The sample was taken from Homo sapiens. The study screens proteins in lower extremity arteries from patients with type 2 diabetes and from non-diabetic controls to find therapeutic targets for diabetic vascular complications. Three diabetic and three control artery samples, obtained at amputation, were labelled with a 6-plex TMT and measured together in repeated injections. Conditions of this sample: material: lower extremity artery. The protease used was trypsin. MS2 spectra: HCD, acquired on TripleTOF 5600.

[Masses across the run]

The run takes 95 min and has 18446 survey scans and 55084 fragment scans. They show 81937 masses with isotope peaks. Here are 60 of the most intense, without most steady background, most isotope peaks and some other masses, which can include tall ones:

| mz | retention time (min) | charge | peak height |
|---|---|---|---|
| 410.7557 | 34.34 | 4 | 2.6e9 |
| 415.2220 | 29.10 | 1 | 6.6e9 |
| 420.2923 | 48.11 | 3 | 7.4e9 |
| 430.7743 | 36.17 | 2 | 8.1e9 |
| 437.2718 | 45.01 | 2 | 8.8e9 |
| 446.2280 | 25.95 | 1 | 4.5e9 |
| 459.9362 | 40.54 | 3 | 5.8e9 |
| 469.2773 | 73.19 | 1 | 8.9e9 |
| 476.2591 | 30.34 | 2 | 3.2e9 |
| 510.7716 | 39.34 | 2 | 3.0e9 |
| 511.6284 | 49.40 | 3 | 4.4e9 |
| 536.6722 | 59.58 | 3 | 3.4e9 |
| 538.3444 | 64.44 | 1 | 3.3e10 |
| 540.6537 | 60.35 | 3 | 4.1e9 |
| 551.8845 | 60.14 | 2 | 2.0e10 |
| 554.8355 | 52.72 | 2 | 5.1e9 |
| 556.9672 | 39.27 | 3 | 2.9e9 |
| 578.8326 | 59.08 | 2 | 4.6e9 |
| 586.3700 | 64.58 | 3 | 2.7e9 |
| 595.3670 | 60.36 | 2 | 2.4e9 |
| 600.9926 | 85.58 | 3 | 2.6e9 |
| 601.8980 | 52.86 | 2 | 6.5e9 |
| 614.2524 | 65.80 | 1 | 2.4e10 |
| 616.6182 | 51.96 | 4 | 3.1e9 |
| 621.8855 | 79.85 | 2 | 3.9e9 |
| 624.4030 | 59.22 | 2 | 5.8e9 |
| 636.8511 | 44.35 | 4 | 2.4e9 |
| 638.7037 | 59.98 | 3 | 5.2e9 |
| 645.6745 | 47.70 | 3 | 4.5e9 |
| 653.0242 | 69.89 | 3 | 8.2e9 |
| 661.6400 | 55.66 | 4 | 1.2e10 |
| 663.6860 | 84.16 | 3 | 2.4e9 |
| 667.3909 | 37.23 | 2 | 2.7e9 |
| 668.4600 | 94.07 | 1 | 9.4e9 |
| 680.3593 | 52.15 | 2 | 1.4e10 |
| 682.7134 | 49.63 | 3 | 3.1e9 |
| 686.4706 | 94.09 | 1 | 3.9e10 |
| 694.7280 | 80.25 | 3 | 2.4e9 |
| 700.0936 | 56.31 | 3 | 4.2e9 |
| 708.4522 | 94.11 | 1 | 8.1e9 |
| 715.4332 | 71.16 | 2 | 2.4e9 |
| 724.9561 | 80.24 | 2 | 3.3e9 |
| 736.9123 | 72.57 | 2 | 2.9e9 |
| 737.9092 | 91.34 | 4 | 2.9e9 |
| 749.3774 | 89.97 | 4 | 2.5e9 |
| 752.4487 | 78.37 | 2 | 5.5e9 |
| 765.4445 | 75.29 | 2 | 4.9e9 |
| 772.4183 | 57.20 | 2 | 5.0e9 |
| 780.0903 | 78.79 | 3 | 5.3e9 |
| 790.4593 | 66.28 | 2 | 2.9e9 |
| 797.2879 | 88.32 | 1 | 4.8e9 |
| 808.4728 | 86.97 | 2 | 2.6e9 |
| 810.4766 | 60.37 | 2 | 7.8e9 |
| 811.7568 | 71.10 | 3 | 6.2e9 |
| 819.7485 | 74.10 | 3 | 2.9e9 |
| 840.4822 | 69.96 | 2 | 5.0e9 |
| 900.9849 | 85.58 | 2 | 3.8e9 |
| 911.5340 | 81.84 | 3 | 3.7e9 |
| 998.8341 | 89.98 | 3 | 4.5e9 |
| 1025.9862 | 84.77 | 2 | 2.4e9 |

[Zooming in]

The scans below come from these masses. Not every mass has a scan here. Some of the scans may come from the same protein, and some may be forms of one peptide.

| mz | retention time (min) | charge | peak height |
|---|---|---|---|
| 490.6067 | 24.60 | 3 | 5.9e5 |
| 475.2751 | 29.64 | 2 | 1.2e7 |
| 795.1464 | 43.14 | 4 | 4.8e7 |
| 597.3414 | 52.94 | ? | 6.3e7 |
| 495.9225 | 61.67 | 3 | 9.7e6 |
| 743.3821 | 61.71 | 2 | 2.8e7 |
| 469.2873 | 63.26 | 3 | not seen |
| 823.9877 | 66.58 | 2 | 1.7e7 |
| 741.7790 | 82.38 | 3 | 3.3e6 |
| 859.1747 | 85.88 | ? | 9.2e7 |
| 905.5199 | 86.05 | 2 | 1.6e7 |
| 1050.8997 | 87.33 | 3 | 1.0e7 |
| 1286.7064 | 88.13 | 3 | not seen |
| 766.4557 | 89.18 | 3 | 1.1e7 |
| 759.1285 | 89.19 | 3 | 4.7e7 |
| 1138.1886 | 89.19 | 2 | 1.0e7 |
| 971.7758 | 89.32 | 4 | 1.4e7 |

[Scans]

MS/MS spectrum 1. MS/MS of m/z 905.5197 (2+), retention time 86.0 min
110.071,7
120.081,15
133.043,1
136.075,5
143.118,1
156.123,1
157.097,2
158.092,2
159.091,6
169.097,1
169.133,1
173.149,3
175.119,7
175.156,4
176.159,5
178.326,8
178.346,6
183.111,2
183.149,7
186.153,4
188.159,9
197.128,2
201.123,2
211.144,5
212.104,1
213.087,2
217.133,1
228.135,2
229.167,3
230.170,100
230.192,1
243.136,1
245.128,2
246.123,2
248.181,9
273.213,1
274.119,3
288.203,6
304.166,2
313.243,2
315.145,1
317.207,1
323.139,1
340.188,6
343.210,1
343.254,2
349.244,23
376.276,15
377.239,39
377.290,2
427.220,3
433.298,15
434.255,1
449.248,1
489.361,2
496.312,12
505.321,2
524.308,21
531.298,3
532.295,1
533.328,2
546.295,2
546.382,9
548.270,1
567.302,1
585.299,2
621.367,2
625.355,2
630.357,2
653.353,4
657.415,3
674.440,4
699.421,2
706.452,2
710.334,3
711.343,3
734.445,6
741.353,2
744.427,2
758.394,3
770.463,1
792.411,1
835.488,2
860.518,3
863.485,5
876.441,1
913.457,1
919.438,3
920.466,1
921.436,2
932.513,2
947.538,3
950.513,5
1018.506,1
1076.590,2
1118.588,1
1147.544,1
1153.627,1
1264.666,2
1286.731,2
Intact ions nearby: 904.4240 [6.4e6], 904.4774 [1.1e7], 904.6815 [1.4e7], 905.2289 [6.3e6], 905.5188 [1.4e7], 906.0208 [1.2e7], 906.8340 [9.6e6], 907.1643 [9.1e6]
Assignments: 376.276 y1 +K(+229.16); 433.298 y2 +G; 546.382 y3 +I; 674.440 y4 +Q; 860.518 y5 +W; 1076.590 y7 +ES; 1286.731 y9 +PL; 377.239 b1 +(+229.16)-F; 524.308 b2 +F; 621.367 b3 +P; 734.445 b4 +L; 863.485 b5 +E; 950.513 b6 +S; 1264.666 b8 +WQ; 657.415 y4-NH3; 932.513 b6-H2O; 1118.588 b7-H2O; 349.244 a1; 496.312 a2; 706.452 a4; 835.488 a5; 340.188 internal PLE; 427.220 internal PLES; 741.353 internal PLESWQ; 120.081 imm. F; 159.091 imm. W; 230.170 cleaved tag
Candidate: (+229.16)-FFPLESWQIGK(+229.16)
Confidence: almost certain
Other possibilities: nothing close
Protein: D-dopachrome decarboxylase (DDT, P30046)

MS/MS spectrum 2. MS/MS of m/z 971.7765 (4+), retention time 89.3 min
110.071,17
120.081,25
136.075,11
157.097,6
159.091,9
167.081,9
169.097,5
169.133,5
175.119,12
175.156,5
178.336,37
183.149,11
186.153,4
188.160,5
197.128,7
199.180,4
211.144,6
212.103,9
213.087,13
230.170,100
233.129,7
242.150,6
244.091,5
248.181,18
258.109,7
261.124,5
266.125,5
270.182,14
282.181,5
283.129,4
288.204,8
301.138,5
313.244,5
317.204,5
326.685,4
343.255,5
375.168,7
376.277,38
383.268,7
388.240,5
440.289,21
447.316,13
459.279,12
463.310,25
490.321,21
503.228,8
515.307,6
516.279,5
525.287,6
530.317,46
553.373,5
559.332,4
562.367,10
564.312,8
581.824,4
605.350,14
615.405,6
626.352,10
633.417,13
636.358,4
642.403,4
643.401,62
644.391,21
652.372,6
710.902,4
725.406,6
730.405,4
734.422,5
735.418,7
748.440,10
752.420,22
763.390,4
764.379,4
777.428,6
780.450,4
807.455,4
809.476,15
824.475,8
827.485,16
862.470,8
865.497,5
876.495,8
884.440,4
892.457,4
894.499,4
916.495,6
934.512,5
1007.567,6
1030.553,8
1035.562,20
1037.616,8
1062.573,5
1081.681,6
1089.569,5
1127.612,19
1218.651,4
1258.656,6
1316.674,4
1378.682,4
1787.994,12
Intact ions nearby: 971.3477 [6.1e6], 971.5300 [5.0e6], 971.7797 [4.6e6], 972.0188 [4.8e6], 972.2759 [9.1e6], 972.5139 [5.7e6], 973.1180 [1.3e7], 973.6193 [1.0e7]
Assignments: 376.277 y1 +K(+229.16); 463.310 y2 +S; 633.417 y4 +AV; 748.440 y5 +D; 876.495 y6 +Q; 1062.573 y7 +W; 317.204 b1 +(+229.16)-S; 388.240 b2 +A; 459.279 b3 +A; 530.317 b4 +A; 643.401 b5 +L; 827.485 b7 +PS; 1037.616 b9 +PI; 615.405 y4-H2O; 809.476 b7-H2O; 282.181 internal ALP; 375.168 internal PYN; 503.228 internal PYNQ; 120.081 imm. F; 136.075 imm. Y; 159.091 imm. W; 230.170 cleaved tag
Candidate: (+229.16)-SAAALPSPILNPDIPYNQLFINNEWQDAVSK(+229.16)
Confidence: highly likely
Other possibilities: nothing close
Protein: Aldehyde dehydrogenase X, mitochondrial (ALDH1B1, P30837)

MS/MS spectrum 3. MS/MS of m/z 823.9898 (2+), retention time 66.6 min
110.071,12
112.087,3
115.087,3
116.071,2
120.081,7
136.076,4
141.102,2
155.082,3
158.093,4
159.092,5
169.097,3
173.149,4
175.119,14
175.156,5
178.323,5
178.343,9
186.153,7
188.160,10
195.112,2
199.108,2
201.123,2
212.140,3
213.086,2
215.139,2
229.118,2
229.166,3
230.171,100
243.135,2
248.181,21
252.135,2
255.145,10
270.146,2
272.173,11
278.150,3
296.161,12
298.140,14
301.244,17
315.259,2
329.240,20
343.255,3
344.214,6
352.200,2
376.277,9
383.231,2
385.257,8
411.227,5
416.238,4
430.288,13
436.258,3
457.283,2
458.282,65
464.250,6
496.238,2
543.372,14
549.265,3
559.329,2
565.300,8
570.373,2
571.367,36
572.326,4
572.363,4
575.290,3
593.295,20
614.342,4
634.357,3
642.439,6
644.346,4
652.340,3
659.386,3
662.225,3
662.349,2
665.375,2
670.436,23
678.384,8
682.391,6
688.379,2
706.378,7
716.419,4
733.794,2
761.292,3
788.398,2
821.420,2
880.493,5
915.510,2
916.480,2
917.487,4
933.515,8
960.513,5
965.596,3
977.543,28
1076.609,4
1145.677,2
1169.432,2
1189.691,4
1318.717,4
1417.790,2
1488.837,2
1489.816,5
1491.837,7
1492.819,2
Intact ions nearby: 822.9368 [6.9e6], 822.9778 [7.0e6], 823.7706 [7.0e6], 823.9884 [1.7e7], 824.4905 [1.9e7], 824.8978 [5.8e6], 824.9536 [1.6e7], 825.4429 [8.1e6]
Assignments: 175.119 y1 +R; 272.173 y2 +P; 385.257 y3 +I; 682.391 y6 +PAE; 880.493 y8 +PT; 977.543 y9 +P; 1076.609 y10 +V; 1189.691 y11 +L; 329.240 b1 +(+229.16)-V; 458.282 b2 +E; 571.367 b3 +L; 670.436 b4 +V; 965.596 b7 +PPT; 158.093 y1-NH3; 255.145 y2-NH3; 960.513 y9-NH3; 301.244 a1; 430.288 a2; 543.372 a3; 642.439 a4; 252.135 internal TPA-H2O; 270.146 internal TPA; 278.150 internal PPT-H2O; 296.161 internal PPT; 298.140 internal PAE; 411.227 internal PAEI; 464.250 internal PPTPA; 496.238 internal PTPAE; 593.295 internal PPTPAE; 112.087 imm. R-NH3; 230.171 cleaved tag
Candidate: (+229.16)-VELVPPTPAEIPR
Confidence: almost certain
Other possibilities: nothing close
Protein: ATP synthase F(0) complex subunit g, mitochondrial (ATP5MG, O75964) (or a close relative)

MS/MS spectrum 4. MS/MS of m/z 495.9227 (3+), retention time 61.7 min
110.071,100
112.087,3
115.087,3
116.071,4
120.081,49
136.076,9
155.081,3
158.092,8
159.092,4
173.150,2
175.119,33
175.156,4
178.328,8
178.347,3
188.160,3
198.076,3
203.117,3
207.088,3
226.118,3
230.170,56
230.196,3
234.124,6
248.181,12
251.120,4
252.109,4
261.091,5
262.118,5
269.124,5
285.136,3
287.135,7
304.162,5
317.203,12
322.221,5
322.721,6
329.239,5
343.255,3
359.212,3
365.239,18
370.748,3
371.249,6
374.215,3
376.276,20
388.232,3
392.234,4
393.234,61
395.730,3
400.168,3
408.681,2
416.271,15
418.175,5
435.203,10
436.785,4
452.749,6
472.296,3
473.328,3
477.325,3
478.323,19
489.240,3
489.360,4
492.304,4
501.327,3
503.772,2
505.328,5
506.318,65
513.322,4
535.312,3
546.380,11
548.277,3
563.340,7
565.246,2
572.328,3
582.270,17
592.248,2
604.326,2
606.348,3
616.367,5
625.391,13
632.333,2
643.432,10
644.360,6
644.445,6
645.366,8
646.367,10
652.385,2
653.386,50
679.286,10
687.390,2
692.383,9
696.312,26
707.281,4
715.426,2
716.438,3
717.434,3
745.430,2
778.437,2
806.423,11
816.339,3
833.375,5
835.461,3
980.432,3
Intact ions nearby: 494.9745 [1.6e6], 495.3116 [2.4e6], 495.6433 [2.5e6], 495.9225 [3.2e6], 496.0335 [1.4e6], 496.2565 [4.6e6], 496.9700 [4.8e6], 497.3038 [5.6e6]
Assignments: 175.119 y1 +R; 304.162 y2 +E; 435.203 y3 +M; 582.270 y4 +F; 696.312 y5 +N; 833.375 y6 +H; 980.432 y7 +F; 393.234 b1 +(+229.16)-Y; 506.318 b2 +I; 653.386 b3 +F; 395.730 b4++ +H; 452.749 b5++ +N; 158.092 y1-NH3; 287.135 y2-NH3; 418.175 y3-NH3; 565.246 y4-NH3; 679.286 y5-NH3; 816.339 y6-NH3; 408.681 y6-NH3++; 365.239 a1; 478.323 a2; 625.391 a3; 234.124 internal NF-CO; 252.109 internal HN; 261.091 internal ME; 262.118 internal NF; 285.136 internal FH; 110.071 imm. H; 112.087 imm. R-NH3; 120.081 imm. F; 136.076 imm. Y; 230.170 cleaved tag
Candidate: (+229.16)-YIFHNFMER
Confidence: almost certain
Other possibilities: nothing close
Protein: Inter-alpha-trypsin inhibitor heavy chain H4 (ITIH4, Q14624)

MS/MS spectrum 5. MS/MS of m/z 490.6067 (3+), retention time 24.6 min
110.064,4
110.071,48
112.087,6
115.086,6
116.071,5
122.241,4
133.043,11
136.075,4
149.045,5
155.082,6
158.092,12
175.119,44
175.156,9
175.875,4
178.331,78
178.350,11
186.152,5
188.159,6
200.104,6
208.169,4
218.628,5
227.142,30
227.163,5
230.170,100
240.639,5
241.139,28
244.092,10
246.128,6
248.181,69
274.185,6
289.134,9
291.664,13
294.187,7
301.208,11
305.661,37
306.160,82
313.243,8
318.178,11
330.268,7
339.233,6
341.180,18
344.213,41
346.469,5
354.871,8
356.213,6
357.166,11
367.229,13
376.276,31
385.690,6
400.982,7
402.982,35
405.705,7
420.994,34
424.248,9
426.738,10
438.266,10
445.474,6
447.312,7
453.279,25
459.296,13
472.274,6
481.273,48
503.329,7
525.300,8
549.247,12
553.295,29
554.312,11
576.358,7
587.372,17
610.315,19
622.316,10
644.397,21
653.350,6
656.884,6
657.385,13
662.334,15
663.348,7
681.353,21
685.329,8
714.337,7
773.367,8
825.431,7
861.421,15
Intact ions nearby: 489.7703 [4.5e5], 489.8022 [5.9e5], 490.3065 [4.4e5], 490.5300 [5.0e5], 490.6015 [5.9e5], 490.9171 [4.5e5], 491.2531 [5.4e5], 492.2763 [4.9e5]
Assignments: 376.276 y1 +K(+229.16); 587.372 y3 +PN; 294.187 y3++; 644.397 y4 +G; 367.229 b1 +(+229.16)-H; 424.248 b2 +G; 553.295 b3 +E; 357.166 b4++ +C(+57.02); 339.233 a1; 525.300 a3; 110.071 imm. H; 133.043 imm. C(cam); 230.170 cleaved tag
Candidate: (+229.16)-HGEC(+57.02)IGPNK(+229.16)
Confidence: about even
Other possibilities: nothing close
Protein: Nephronectin (NPNT, Q6UXI9), if the peptide is right
Probable second peptide in the scan: (+229.16)-NHEAQIQDMR/3 at m/z 490.92, with 175.119 y1; 306.160 y2; 481.273 b2; 549.247 y4; 610.315 b3; 662.334 y5; 681.353 b4; 861.421 y7

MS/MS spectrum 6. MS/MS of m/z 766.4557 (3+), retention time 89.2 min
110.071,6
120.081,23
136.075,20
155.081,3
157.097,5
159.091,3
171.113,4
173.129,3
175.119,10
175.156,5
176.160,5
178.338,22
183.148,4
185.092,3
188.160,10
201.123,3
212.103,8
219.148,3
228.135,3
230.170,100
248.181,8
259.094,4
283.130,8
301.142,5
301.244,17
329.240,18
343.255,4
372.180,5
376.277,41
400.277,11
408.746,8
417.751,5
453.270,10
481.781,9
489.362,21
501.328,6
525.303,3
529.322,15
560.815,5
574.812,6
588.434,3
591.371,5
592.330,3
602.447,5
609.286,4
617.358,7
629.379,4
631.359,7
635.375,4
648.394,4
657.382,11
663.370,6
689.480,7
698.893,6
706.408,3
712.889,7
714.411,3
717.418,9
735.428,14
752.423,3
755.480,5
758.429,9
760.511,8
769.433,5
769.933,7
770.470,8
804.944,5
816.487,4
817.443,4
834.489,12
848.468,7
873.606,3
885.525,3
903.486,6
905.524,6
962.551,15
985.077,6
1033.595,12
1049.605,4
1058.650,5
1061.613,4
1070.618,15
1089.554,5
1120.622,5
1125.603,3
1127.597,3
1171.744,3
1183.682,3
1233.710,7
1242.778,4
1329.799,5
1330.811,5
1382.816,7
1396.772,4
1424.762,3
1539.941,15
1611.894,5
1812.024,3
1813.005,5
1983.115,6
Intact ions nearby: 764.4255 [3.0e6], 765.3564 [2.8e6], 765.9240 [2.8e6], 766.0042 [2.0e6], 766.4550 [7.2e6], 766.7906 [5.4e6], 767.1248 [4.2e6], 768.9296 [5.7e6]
Assignments: nothing assigned
Candidate: not identified

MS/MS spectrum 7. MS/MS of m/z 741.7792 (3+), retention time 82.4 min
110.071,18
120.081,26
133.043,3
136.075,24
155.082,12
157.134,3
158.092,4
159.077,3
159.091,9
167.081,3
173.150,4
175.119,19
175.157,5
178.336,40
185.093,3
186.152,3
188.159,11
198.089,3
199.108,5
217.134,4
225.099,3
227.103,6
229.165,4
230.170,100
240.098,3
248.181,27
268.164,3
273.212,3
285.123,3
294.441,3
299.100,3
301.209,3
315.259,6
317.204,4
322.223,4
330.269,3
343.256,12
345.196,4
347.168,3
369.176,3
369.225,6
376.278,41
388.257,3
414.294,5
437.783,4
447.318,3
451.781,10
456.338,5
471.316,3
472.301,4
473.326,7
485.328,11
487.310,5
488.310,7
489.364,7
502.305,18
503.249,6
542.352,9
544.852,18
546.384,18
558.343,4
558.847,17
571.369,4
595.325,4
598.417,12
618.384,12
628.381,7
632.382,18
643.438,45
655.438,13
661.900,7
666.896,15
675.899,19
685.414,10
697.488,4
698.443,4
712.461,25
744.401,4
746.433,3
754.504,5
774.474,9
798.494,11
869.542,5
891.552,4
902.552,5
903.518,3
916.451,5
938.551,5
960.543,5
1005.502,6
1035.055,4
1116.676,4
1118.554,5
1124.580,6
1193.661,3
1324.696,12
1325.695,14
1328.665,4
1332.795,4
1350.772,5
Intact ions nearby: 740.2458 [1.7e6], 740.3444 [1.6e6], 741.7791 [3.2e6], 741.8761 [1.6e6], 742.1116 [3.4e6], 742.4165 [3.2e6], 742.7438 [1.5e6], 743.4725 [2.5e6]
Assignments: 376.278 y1 +K(+229.16); 489.364 y2 +L; 546.384 y3 +G; 643.438 y4 +P; 322.223 y4++; 774.474 y5 +M; 902.552 b3 +(+229.16)-WK(+229.16)E; 451.781 b3++; 502.305 b4++ +T; 1116.676 b5 +L; 558.847 b5++; 632.382 b6++ +F; 1350.772 b7 +S; 675.899 b7++; 1332.795 b7-H2O; 666.896 b7-H2O++; 388.257 a1; 120.081 imm. F; 159.091 imm. W; 230.170 cleaved tag
Candidate: (+229.16)-WK(+229.16)ETLFSVMPGLK(+229.16)
Confidence: almost certain
Other possibilities: nothing close
Protein: Inter-alpha-trypsin inhibitor heavy chain H4 (ITIH4, Q14624)

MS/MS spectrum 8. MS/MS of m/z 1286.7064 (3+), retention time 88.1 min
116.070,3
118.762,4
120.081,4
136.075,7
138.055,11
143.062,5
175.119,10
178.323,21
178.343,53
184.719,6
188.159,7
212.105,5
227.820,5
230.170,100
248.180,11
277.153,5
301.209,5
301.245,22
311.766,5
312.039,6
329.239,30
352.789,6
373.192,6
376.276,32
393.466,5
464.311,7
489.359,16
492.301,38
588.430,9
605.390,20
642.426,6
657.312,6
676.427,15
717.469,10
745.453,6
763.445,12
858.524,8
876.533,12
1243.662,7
Assignments: 376.276 y1 +K(+229.16); 489.359 y2 +I; 588.430 y3 +V; 717.469 y4 +E; 329.239 b1 +(+229.16)-V; 492.301 b2 +Y; 605.390 b3 +L; 676.427 b4 +A; 763.445 b5 +S; 876.533 b6 +L; 745.453 b5-H2O; 858.524 b6-H2O; 301.245 a1; 464.311 a2; 277.153 internal YL; 120.081 imm. F; 136.075 imm. Y; 230.170 cleaved tag
Candidate: (+229.16)-VYLASLETLDNGK(+229.16)PFQESYALDLDEVIK(+229.16)
Confidence: highly likely
Other possibilities: nothing close
Protein: Aldehyde dehydrogenase X, mitochondrial (ALDH1B1, P30837)

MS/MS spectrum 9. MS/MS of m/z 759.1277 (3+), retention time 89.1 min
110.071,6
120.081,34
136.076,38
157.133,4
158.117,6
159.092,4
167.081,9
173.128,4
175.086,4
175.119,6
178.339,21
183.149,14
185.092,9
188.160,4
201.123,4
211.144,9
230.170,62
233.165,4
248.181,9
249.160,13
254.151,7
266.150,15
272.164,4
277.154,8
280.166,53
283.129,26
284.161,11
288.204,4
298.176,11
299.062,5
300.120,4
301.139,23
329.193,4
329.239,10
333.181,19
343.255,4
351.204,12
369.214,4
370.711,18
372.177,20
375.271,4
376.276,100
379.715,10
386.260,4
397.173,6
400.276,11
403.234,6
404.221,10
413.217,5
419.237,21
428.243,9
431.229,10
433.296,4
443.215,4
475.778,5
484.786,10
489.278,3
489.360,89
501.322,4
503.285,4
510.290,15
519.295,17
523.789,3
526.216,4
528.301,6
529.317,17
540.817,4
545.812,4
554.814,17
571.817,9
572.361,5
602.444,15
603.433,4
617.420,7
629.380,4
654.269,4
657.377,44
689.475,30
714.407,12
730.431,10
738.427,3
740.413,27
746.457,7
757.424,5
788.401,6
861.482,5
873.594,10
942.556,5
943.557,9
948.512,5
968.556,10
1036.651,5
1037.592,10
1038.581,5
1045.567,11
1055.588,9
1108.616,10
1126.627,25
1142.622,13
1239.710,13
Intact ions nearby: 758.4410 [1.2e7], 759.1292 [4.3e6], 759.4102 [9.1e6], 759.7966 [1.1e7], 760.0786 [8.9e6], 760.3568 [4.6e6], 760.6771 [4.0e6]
Assignments: 376.276 y1 +K(+229.16); 489.360 y2 +I; 602.444 y3 +L; 689.475 y4 +S; 873.594 y6 +LA; 1036.651 y7 +Y; 329.239 b1 +(+229.16)-V; 400.276 b2 +A; 529.317 b3 +E; 657.377 b4 +Q; 968.556 b7 +TPL; 1055.588 b8 +S; 1126.627 b9 +A; 1239.710 b10 +L; 740.413 b5-H2O; 1037.592 b8-H2O; 1108.616 b9-H2O; 501.322 a3; 629.380 a4; 280.166 internal PLS-H2O; 298.176 internal PLS; 369.214 internal PLSA; 136.076 imm. Y; 230.170 cleaved tag
Candidate: (+229.16)-VAEQTPLSALYLASLIK(+229.16)
Confidence: almost certain
Other possibilities: nothing close
Protein: Aldehyde dehydrogenase X, mitochondrial (ALDH1B1, P30837)

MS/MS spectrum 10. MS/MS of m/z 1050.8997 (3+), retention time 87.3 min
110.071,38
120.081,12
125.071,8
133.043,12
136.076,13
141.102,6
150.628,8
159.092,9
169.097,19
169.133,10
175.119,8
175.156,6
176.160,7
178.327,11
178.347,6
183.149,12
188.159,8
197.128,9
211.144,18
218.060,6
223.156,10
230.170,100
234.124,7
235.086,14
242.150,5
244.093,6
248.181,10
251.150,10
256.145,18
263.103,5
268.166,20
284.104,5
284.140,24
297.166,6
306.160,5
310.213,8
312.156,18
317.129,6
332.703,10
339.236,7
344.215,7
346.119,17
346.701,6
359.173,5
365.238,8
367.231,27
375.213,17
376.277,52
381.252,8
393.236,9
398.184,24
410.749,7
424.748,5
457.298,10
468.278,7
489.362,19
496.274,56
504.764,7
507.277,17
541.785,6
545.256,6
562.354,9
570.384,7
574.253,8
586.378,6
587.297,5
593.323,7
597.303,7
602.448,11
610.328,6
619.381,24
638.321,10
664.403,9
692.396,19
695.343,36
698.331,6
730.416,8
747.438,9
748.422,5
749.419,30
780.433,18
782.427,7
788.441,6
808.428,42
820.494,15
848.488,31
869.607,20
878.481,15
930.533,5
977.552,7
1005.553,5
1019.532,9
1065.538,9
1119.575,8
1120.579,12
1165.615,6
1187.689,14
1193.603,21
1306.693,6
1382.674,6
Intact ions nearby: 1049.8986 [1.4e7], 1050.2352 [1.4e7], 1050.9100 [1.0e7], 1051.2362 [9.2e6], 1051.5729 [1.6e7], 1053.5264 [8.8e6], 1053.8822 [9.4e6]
Assignments: 376.277 y1 +K(+229.16); 562.354 y2 +W; 619.381 y3 +G; 747.438 y4 +Q; 878.481 y5 +M; 977.552 y6 +V; 1187.689 y8 +PL; 367.231 b1 +(+229.16)-H; 496.274 b2 +E; 593.323 b3 +P; 297.166 b3++; 692.396 b4 +V; 346.701 b4++; 749.419 b5 +G; 375.213 b5++; 848.488 b6 +V; 424.748 b6++; 504.764 b7++ +C(+57.02); 1065.538 b8 +G; 1193.603 b9 +Q; 597.303 b9++; 1306.693 b10 +I; 730.416 y4-NH3; 339.236 a1; 468.278 a2; 664.403 a4; 820.494 a6; 310.213 internal PLV; 317.129 internal GVC(+57.02); 346.119 internal C(+57.02)GQ; 359.173 internal NFP; 398.184 internal PWN; 545.256 internal PWNF; 110.071 imm. H; 120.081 imm. F; 133.043 imm. C(cam); 159.092 imm. W; 230.170 cleaved tag
Candidate: (+229.16)-HEPVGVC(+57.02)GQIIPWNFPLVMQGWK(+229.16)
Confidence: almost certain
Other possibilities: nothing close
Protein: Aldehyde dehydrogenase X, mitochondrial (ALDH1B1, P30837)
Probable second peptide in the scan: (+229.16)-YNMGLPVDFDQYNELHLPAVILK(+229.16)/3 at m/z 1049.90, with 489.362 y2; 507.277 b2; 602.448 y3; 638.321 b3; 695.343 b4; 808.428 b5; 869.607 y6; 1119.575 b8

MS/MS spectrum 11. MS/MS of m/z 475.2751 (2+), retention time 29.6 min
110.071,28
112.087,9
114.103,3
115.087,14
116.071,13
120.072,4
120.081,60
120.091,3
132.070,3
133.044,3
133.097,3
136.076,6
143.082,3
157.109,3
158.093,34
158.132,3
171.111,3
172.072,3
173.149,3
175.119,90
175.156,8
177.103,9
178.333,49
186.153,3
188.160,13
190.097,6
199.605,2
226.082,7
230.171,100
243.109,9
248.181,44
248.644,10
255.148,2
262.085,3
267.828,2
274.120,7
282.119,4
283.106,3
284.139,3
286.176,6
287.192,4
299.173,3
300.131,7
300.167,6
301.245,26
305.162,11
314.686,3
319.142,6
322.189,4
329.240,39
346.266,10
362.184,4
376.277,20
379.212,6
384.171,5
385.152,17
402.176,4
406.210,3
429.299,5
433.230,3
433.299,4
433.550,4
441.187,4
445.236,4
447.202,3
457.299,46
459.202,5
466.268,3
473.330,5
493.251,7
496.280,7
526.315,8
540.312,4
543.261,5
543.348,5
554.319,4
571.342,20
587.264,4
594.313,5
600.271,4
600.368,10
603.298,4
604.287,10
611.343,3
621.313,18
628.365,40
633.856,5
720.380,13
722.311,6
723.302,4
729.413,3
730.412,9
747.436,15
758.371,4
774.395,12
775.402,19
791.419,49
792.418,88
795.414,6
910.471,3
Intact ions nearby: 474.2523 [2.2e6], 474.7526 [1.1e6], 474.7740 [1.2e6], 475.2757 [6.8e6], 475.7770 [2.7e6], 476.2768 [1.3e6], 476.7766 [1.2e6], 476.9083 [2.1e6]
Assignments: nothing assigned
Candidate: not identified

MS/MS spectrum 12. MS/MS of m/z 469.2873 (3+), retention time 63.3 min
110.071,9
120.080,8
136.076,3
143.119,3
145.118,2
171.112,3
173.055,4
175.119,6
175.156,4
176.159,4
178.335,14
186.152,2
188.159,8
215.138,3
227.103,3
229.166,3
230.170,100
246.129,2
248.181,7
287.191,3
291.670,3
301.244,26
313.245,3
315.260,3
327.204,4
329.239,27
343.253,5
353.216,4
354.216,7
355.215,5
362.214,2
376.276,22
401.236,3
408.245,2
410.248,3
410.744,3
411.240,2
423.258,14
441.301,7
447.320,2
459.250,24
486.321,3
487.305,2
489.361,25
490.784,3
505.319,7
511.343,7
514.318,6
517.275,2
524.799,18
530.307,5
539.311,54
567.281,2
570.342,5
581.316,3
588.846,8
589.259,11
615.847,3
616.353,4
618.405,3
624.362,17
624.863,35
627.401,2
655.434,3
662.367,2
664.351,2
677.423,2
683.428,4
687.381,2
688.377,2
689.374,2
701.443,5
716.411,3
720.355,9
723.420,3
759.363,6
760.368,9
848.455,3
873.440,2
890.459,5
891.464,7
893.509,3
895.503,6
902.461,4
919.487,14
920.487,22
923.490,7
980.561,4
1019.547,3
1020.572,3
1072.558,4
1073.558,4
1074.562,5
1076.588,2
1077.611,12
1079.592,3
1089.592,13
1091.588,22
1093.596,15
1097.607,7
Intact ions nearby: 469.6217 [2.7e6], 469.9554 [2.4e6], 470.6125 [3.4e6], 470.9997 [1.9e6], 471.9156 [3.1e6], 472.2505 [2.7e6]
Assignments: 376.276 y1 +K(+229.16); 489.361 y2 +I; 618.405 y3 +E; 980.561 y6 +FSQ; 490.784 y6++; 1077.611 y7 +P; 539.311 y7++; 329.239 b1 +(+229.16)-V; 408.245 y5-H2O++; 530.307 y7-H2O++; 301.244 a1; 589.259 internal PFSQE; 120.080 imm. F; 230.170 cleaved tag
Candidate: (+229.16)-VPFSQEIK(+229.16)
Confidence: highly likely
Other possibilities: nothing close
Protein: Phosphatidylinositol 4-kinase type 2-alpha (PI4K2A, Q9BTU6)

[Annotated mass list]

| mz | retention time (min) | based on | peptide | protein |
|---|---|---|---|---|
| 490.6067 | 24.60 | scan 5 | (+229.16)-HGEC(+57.02)IGPNK(+229.16) (uncertain) | NPNT, if the peptide is right |
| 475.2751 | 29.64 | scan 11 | unknown | - |
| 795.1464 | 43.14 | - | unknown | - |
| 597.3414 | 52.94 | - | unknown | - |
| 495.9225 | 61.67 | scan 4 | (+229.16)-YIFHNFMER | ITIH4 |
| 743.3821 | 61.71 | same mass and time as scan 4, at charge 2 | (+229.16)-YIFHNFMER | ITIH4 |
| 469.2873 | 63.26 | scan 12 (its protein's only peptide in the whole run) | (+229.16)-VPFSQEIK(+229.16) | PI4K2A (rests on one peptide) |
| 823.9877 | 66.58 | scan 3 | (+229.16)-VELVPPTPAEIPR | ATP5MG (or a close relative) |
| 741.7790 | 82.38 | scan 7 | (+229.16)-WK(+229.16)ETLFSVMPGLK(+229.16) | ITIH4 |
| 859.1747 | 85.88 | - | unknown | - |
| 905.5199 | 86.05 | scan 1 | (+229.16)-FFPLESWQIGK(+229.16) | DDT |
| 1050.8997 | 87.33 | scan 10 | (+229.16)-HEPVGVC(+57.02)GQIIPWNFPLVMQGWK(+229.16) | ALDH1B1 |
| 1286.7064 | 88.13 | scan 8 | (+229.16)-VYLASLETLDNGK(+229.16)PFQESYALDLDEVIK(+229.16) | ALDH1B1 |
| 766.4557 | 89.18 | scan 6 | unknown | - |
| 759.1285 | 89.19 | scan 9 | (+229.16)-VAEQTPLSALYLASLIK(+229.16) | ALDH1B1 |
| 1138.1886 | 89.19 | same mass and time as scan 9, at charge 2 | (+229.16)-VAEQTPLSALYLASLIK(+229.16) | ALDH1B1 |
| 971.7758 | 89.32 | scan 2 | (+229.16)-SAAALPSPILNPDIPYNQLFINNEWQDAVSK(+229.16) | ALDH1B1 |

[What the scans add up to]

- Scans 2, 8, 9 and 10: 4 peptides of Aldehyde dehydrogenase X, mitochondrial (ALDH1B1, P30837). These scans cover residues 21-51, 117-144, 173-195 and 210-226 of its 517 residues.
- Scans 4 and 7: 2 peptides of Inter-alpha-trypsin inhibitor heavy chain H4 (ITIH4, Q14624). These scans cover residues 538-546 and 814-826 of its 930 residues.